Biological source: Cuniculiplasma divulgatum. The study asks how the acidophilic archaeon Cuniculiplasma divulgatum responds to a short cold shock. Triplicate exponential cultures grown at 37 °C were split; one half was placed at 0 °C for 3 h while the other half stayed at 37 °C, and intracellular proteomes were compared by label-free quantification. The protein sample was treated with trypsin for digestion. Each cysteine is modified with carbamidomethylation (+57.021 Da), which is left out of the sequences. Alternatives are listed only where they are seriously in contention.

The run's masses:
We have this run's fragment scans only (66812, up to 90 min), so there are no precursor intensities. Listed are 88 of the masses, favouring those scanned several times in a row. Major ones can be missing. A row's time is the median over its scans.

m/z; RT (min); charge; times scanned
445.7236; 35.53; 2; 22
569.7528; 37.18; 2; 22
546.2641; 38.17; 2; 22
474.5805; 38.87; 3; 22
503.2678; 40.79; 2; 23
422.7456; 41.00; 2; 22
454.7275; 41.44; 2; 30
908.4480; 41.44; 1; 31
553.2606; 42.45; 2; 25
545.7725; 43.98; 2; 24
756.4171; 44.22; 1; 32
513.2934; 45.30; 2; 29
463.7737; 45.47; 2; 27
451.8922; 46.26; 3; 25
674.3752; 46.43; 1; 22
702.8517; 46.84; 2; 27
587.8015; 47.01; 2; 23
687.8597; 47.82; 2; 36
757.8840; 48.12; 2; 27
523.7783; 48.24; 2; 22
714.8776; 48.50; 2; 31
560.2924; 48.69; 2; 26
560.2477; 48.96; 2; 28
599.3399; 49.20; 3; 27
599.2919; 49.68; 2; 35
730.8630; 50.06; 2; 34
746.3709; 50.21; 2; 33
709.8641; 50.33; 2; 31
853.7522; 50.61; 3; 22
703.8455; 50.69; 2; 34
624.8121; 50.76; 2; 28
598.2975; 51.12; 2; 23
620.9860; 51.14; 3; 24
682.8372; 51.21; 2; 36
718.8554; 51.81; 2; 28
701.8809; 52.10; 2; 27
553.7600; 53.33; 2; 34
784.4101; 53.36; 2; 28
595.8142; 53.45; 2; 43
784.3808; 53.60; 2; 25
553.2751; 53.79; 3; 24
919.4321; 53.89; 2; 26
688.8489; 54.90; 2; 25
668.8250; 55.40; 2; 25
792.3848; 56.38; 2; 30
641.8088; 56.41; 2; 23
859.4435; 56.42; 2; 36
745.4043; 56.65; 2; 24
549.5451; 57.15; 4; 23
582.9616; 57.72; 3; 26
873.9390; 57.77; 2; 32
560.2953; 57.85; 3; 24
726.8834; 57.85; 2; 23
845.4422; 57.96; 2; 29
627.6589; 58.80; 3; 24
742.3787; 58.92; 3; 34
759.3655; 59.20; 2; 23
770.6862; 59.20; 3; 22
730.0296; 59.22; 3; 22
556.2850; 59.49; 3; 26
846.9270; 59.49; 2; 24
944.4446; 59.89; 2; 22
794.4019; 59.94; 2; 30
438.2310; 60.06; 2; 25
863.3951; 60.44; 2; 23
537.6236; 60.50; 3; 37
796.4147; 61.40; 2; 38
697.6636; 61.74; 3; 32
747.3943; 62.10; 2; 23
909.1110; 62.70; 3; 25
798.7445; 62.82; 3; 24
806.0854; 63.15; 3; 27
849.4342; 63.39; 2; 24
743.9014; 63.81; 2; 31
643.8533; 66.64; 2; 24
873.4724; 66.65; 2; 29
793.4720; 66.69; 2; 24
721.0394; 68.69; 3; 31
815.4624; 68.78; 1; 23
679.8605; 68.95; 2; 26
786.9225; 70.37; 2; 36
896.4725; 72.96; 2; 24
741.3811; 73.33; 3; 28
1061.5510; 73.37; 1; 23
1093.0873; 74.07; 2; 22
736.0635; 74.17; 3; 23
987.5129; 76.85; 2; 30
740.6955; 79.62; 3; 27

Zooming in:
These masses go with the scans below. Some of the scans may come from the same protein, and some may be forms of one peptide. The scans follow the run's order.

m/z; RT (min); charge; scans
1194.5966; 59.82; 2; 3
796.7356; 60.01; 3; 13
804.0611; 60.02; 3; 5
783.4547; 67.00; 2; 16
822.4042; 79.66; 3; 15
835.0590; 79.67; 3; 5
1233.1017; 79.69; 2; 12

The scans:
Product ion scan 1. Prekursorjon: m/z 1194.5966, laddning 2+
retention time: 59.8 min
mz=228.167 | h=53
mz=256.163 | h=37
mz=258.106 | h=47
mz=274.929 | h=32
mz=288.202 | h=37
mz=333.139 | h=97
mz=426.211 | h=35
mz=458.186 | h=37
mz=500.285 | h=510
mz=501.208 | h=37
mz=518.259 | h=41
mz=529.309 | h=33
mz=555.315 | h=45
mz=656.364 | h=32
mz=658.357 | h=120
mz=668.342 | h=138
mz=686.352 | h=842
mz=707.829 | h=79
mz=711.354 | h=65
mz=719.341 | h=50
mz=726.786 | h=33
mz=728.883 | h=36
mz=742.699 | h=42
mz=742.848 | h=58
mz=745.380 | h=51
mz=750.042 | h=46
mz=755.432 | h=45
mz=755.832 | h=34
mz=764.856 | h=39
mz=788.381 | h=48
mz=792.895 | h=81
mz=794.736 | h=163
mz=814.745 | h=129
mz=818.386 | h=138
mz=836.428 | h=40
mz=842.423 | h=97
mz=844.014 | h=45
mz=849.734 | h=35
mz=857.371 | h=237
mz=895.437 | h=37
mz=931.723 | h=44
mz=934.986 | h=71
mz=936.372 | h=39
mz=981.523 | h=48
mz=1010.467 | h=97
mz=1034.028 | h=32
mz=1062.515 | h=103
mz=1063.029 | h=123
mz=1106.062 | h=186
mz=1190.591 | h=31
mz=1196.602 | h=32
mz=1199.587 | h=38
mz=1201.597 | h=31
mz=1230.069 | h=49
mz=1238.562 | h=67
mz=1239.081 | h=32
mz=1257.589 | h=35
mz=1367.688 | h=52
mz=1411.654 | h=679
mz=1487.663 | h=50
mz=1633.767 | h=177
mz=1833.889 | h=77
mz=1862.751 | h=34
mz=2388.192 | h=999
What each peak is:
y8: 895.437
y9: 1010.467
y17: 1633.767
y19: 1833.889
b5: 555.315
b6: 656.364
b7: 755.432
precursor: 2388.192
Interpretation: VDINITVGGPQGGGIDTSSNMISR
P(correct): 0.60
Could also be: another sequence or form [0.40]
From: 2-oxoglutarate synthase subunit KorA (CPM_1378, A0A1N5VI61), if the peptide is right

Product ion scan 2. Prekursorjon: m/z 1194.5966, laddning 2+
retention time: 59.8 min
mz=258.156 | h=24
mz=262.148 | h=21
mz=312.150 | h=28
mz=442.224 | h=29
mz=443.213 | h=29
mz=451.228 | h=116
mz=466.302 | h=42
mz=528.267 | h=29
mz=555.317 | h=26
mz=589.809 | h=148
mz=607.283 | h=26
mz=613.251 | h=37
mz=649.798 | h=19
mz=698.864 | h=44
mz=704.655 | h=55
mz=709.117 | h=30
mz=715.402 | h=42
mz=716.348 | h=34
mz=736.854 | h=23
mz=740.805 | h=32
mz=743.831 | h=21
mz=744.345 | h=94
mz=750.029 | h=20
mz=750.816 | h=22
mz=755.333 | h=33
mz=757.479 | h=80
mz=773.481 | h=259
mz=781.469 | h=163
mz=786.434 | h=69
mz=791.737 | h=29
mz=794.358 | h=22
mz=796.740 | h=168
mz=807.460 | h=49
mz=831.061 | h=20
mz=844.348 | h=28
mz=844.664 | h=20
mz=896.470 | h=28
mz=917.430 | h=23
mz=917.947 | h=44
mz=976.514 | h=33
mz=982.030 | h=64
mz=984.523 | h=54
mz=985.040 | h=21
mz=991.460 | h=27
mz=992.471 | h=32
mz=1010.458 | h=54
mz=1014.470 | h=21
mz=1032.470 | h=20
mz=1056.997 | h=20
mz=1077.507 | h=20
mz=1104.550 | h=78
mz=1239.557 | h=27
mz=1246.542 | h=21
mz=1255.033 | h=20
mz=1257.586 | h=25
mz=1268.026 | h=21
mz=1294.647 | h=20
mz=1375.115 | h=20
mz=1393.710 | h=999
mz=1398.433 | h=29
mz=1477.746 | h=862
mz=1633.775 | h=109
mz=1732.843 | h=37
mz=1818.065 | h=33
What each peak is:
y2: 262.148
y9: 1010.458
y17: 1633.775
y18: 1732.843
y19++: 917.430
b4: 442.224
b5: 555.317
Interpretation: VDINITVGGPQGGGIDTSSNMISR
P(correct): 0.90
From: 2-oxoglutarate synthase subunit KorA (CPM_1378, A0A1N5VI61)

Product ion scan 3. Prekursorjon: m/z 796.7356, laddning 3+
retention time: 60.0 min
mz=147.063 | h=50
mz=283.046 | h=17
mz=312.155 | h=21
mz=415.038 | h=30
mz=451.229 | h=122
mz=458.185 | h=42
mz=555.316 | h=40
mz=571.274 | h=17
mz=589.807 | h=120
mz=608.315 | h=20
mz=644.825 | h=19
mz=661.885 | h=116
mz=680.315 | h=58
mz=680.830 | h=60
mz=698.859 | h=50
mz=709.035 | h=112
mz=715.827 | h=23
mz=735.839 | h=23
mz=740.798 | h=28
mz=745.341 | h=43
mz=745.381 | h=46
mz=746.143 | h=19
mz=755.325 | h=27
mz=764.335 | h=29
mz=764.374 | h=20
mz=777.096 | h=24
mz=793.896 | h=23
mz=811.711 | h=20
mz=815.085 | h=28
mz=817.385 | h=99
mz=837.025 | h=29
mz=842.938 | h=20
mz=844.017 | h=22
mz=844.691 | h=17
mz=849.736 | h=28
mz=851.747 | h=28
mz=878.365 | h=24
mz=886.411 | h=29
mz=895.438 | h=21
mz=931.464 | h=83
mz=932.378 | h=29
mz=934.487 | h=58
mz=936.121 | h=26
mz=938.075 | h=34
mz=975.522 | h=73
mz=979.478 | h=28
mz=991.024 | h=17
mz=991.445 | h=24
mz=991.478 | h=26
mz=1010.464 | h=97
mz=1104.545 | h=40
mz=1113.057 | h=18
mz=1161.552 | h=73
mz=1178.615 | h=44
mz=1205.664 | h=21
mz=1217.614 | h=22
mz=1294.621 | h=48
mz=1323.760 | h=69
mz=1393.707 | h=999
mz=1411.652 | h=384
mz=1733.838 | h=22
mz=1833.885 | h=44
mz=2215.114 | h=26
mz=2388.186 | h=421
What each peak is:
y8: 895.438
y9: 1010.464
y13: 1294.621
y17++: 817.385
y19: 1833.885
b5: 555.316
precursor: 2388.186
Interpretation: VDINITVGGPQGGGIDTSSNMISR
P(correct): 0.60
Could also be: another sequence or form [0.40]
From: 2-oxoglutarate synthase subunit KorA (CPM_1378, A0A1N5VI61), if the peptide is right

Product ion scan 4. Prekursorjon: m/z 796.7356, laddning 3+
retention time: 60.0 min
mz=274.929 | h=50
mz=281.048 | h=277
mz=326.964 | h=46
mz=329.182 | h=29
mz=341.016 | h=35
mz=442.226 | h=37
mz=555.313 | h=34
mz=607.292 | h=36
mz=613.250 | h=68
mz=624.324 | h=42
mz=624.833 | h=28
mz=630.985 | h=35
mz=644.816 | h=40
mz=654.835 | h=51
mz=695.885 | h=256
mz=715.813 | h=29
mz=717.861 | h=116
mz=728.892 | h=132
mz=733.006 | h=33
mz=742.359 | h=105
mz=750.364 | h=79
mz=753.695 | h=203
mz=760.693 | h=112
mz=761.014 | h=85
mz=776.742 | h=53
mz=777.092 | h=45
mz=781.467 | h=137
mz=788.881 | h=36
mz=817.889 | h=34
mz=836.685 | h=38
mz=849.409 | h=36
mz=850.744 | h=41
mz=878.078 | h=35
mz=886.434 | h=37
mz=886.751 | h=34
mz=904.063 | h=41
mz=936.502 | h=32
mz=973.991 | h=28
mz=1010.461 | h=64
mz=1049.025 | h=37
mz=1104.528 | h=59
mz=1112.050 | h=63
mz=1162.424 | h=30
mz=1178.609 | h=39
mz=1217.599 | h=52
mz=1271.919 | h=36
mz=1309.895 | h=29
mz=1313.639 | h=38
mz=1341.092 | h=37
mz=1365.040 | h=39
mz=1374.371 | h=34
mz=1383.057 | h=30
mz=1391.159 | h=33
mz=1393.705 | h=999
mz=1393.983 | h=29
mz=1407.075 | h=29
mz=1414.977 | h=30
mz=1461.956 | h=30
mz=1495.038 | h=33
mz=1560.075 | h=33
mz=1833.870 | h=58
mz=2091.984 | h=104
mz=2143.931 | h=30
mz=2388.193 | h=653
The same neutral mass as scan 2, in a different charge state and at about the same time. Recurring here: scan 2's b4, b5 and y9.
What each peak is:
y9: 1010.461
y16++: 788.881
y19: 1833.870
y20++: 973.991
b4: 442.226
b5: 555.313
precursor: 2388.193
Interpretation: VDINITVGGPQGGGIDTSSNMISR
P(correct): 0.60
Could also be: another sequence or form [0.40]
From: 2-oxoglutarate synthase subunit KorA (CPM_1378, A0A1N5VI61), if the peptide is right

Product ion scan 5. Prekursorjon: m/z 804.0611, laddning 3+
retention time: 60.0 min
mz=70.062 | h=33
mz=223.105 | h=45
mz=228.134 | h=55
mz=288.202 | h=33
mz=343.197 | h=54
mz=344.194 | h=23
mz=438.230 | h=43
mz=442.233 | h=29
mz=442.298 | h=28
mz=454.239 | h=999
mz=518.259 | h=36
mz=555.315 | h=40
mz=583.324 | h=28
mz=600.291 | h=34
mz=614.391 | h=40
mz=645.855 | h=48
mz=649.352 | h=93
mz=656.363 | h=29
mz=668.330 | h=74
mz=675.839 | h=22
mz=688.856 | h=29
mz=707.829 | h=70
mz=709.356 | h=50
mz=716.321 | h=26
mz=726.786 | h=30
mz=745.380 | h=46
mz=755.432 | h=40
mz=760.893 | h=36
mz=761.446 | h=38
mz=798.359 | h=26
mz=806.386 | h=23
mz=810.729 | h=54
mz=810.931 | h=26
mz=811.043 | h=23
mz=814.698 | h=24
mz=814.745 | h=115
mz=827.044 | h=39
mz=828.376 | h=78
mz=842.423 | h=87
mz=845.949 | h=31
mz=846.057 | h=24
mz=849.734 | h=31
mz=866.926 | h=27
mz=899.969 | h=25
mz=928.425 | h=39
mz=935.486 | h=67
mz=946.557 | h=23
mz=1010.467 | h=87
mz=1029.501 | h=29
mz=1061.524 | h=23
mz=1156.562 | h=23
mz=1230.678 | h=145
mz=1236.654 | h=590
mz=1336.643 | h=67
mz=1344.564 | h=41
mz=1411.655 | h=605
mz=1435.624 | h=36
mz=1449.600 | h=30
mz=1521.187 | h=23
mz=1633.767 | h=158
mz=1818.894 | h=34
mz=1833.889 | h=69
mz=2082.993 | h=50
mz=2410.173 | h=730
What each peak is:
y17++: 828.376
y21: 2082.993
b4: 442.233
b5: 555.315
b6: 656.363
b7: 755.432
precursor: 2410.173
Interpretation: VDINITVGGPQGGGIDTSSNMISR plus a sodium ion in place of a proton (+21.982 Da), site not determined
P(correct): 0.35
Could also be: another sequence or form [0.65]
From: 2-oxoglutarate synthase subunit KorA (CPM_1378, A0A1N5VI61), if the peptide is right

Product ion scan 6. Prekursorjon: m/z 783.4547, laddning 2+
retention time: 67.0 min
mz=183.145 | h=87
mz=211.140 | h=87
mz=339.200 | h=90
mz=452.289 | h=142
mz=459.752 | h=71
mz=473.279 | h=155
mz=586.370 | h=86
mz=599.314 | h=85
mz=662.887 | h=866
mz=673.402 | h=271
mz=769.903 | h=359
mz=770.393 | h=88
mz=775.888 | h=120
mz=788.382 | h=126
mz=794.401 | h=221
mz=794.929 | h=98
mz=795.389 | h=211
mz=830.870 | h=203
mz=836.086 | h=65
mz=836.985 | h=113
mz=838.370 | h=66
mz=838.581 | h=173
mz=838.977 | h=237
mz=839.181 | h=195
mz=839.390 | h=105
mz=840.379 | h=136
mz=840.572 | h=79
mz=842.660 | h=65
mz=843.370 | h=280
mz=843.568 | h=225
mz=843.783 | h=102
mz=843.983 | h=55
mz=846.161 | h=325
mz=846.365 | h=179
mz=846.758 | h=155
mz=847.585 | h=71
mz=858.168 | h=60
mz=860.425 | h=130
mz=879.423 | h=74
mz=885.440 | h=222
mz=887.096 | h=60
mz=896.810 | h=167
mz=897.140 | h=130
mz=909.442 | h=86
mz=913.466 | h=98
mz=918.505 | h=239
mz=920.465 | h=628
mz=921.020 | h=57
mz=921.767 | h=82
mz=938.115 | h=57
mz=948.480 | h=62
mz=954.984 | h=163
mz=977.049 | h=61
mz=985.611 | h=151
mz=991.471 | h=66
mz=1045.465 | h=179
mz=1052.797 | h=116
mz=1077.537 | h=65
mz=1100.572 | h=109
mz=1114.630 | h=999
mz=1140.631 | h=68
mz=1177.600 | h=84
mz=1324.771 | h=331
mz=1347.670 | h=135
What each peak is:
y8: 918.505
y8++: 459.752
y10: 1114.630
y12: 1324.771
y12++: 662.887
b4: 339.200
b5: 452.289
Interpretation: GAIPIPVPFNSVVQK
P(correct): 0.90
From: 2-oxoglutarate synthase subunit KorA (CPM_1378, A0A1N5VI61)

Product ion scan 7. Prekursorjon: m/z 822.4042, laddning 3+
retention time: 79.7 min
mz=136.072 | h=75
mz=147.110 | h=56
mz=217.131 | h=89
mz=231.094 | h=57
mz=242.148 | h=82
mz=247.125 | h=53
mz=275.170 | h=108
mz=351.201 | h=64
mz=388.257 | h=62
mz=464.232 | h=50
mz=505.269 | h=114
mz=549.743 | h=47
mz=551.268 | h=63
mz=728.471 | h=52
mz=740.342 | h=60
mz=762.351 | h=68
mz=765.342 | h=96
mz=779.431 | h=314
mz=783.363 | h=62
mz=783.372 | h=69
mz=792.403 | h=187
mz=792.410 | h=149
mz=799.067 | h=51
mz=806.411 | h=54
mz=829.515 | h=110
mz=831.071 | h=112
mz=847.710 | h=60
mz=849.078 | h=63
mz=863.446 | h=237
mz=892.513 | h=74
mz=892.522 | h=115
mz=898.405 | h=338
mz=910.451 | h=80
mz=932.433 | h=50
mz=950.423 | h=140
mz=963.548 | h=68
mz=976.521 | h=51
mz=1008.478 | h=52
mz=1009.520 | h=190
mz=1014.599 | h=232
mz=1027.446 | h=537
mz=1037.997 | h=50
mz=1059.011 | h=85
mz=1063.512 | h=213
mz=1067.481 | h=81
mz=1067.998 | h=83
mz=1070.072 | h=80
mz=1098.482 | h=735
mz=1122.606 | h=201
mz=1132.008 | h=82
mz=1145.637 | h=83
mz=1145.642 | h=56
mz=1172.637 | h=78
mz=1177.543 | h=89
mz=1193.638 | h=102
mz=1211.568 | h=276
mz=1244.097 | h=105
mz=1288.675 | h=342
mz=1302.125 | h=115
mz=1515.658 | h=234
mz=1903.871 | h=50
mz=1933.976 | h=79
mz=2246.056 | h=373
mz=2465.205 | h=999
What each peak is:
y1: 147.110
y3: 464.232
y4: 551.268
y7: 792.410
y8: 863.446
y9: 976.521
y12: 1288.675
b2: 242.148
b10: 1177.543
y17-NH3++: 932.433
b8-H2O: 898.405
precursor: 2465.205
Interpretation: IQETLTDDNFPNTIAGAISWMK
P(correct): 0.90
From: 2-oxoglutarate synthase subunit KorA (CPM_1378, A0A1N5VI61)

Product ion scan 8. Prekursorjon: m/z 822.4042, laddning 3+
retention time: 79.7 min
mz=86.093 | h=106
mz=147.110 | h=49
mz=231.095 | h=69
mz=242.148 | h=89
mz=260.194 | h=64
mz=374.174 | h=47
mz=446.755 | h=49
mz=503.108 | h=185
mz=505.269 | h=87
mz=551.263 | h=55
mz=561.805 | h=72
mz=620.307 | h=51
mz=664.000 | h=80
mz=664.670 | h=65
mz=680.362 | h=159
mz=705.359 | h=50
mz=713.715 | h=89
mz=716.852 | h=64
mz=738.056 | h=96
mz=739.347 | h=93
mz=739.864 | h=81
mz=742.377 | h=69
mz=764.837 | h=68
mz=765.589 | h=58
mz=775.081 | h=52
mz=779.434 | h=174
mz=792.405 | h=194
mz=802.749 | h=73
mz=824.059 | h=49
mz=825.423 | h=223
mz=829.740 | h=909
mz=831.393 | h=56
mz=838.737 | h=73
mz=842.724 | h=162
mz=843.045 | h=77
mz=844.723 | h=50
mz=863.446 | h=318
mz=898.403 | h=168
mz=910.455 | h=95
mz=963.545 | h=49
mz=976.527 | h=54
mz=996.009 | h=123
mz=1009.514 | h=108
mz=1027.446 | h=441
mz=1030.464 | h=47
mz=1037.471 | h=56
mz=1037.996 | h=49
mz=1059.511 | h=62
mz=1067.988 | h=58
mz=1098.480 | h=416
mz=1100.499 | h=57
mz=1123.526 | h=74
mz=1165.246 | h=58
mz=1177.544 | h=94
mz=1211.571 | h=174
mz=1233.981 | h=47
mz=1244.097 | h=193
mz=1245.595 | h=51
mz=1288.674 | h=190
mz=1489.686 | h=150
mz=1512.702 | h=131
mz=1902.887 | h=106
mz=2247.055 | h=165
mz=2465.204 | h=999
The same precursor as scan 7 and at about the same time. The peaks in common include scan 7's b2, b10, y1, y4, y7, y8, y9 and y12.
What each peak is:
y1: 147.110
y4: 551.263
y7: 792.405
y8: 863.446
y9: 976.527
y12: 1288.674
b2: 242.148
b9: 1030.464
b10: 1177.544
b13: 1489.686
b8-H2O: 898.403
precursor: 2465.204
Interpretation: IQETLTDDNFPNTIAGAISWMK
P(correct): 0.90
From: 2-oxoglutarate synthase subunit KorA (CPM_1378, A0A1N5VI61)

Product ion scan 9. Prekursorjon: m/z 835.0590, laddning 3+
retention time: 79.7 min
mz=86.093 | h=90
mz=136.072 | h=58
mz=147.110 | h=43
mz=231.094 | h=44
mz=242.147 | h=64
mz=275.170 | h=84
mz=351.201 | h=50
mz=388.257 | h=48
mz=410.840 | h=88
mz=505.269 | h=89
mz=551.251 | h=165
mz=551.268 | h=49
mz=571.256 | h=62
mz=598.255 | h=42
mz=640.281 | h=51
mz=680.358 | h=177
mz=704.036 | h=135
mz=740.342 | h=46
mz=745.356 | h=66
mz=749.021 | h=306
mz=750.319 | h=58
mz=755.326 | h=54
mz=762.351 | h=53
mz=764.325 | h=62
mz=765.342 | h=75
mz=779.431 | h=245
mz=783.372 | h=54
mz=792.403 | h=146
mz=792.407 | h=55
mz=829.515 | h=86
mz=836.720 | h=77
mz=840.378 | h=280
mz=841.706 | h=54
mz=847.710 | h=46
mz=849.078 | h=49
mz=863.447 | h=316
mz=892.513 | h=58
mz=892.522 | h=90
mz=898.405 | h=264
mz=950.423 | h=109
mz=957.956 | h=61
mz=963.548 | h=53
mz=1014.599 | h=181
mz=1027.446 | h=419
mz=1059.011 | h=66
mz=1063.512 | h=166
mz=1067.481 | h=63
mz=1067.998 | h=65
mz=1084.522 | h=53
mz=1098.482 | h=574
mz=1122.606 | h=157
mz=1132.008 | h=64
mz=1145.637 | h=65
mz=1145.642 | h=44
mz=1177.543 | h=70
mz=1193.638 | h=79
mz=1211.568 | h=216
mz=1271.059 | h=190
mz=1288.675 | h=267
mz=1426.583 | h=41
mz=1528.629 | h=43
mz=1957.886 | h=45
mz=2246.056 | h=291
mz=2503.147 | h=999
What each peak is:
y1: 147.110
y4: 551.268
y7: 792.407
y8: 863.447
y12: 1288.675
b2: 242.147
b12: 1426.583
precursor: 2503.147
immonium L/I: 86.093
Interpretation: IQETLTDDNFPNTIAGAISWMK and a potassium ion in place of a proton (+37.956 Da), position not fixed by the fragments
P(correct): 0.40
Could also be: another sequence or form [0.60]
From: 2-oxoglutarate synthase subunit KorA (CPM_1378, A0A1N5VI61), if the peptide is right

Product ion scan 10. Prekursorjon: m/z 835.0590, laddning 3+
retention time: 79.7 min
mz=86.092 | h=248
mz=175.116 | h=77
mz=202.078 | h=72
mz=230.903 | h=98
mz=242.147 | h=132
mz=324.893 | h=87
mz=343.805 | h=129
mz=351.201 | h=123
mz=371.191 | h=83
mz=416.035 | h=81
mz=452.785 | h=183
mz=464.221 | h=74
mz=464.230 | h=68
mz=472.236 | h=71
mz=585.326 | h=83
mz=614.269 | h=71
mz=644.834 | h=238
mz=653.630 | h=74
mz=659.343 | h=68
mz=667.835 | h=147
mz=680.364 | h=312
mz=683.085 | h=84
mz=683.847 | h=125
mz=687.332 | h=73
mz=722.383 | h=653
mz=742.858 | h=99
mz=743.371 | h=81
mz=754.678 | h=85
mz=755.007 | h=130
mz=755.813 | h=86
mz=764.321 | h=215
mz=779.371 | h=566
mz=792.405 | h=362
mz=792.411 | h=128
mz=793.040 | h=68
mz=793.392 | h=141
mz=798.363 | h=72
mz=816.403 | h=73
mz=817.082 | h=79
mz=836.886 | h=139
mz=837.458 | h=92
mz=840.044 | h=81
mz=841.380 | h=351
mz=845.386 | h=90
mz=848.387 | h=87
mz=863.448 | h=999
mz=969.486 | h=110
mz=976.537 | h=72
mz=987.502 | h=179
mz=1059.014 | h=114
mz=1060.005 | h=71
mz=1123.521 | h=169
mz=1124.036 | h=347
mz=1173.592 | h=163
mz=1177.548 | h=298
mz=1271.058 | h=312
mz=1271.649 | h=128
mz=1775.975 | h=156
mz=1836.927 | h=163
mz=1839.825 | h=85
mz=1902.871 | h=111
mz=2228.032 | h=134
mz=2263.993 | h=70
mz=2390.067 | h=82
Against scan 7, this peptide measures about 37.96 Da heavier. Recurring here: scan 7's b2, y3, y7, y8 and y9.
What each peak is:
y3: 464.230
y7: 792.405
y8: 863.448
y9: 976.537
y12++: 644.834
y20+++: 754.678
y21: 2390.067
b2: 242.147
b3: 371.191
b4: 472.236
b5: 585.326
b17: 1839.825
y11-H2O: 1173.592
y12-NH3: 1271.649
y20+++ isotope: 755.007
Interpretation: IQETLTDDNFPNTIAGAISWMK with a potassium ion in place of a proton (+37.956 Da); the site is not settled
P(correct): 0.90
From: 2-oxoglutarate synthase subunit KorA (CPM_1378, A0A1N5VI61)

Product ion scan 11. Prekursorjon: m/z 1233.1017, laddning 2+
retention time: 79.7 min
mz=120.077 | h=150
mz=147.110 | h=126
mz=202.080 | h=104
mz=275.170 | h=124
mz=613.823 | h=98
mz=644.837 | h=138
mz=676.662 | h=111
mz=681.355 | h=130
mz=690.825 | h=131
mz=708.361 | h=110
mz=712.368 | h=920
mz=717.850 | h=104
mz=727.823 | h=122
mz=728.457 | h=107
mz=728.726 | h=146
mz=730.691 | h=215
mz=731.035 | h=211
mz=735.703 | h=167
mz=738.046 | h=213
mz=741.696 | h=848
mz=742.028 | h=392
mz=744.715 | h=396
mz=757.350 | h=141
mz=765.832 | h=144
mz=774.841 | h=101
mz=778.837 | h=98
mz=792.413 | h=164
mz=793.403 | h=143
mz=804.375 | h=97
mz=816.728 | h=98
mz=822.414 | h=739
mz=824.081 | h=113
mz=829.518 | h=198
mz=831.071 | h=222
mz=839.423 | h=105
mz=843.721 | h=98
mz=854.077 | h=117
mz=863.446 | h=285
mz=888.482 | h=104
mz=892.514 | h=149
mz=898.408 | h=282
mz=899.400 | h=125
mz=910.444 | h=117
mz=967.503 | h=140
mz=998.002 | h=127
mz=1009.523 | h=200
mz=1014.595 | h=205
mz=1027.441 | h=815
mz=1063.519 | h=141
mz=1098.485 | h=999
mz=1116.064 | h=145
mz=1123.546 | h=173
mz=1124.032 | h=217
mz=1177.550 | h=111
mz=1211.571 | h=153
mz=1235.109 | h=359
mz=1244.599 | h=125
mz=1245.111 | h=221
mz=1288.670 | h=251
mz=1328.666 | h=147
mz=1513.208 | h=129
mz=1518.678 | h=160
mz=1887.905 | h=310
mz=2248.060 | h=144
Same neutral mass as scan 7, at another charge and at about the same time. The peaks in common include scan 7's b10, y1, y7, y8 and y12.
What each peak is:
y1: 147.110
y7: 792.413
y8: 863.446
y12: 1288.670
y12++: 644.837
b10: 1177.550
b8-H2O: 898.408
b8-NH3: 899.400
Interpretation: IQETLTDDNFPNTIAGAISWMK
P(correct): 0.60
Could also be: another sequence or form [0.40]
From: 2-oxoglutarate synthase subunit KorA (CPM_1378, A0A1N5VI61), if the peptide is right

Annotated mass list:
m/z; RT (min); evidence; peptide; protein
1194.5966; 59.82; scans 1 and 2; VDINITVGGPQGGGIDTSSNMISR; 2-oxoglutarate synthase subunit KorA (A0A1N5VI61)
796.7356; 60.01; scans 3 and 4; VDINITVGGPQGGGIDTSSNMISR (uncertain); 2-oxoglutarate synthase subunit KorA (A0A1N5VI61), if the peptide is right
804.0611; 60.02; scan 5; VDINITVGGPQGGGIDTSSNMISR plus a sodium ion in place of a proton (+21.982 Da), site not determined (only a guess); 2-oxoglutarate synthase subunit KorA (A0A1N5VI61), if the peptide is right
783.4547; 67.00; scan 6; GAIPIPVPFNSVVQK; 2-oxoglutarate synthase subunit KorA (A0A1N5VI61)
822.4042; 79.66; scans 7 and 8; IQETLTDDNFPNTIAGAISWMK; 2-oxoglutarate synthase subunit KorA (A0A1N5VI61)
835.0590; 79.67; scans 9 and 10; IQETLTDDNFPNTIAGAISWMK with a potassium ion in place of a proton (+37.956 Da) (unlocalised); 2-oxoglutarate synthase subunit KorA (A0A1N5VI61)
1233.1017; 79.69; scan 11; IQETLTDDNFPNTIAGAISWMK (uncertain); 2-oxoglutarate synthase subunit KorA (A0A1N5VI61), if the peptide is right

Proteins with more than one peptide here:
- Scans 2, 6, 7, 8 and 10: 3 peptides of 2-oxoglutarate synthase subunit KorA (CPM_1378, A0A1N5VI61). These scans cover residues 4-27, 118-139 and 142-156 of its 634 residues. Scans 1, 3, 4, 5, 9 and 11 may belong here too.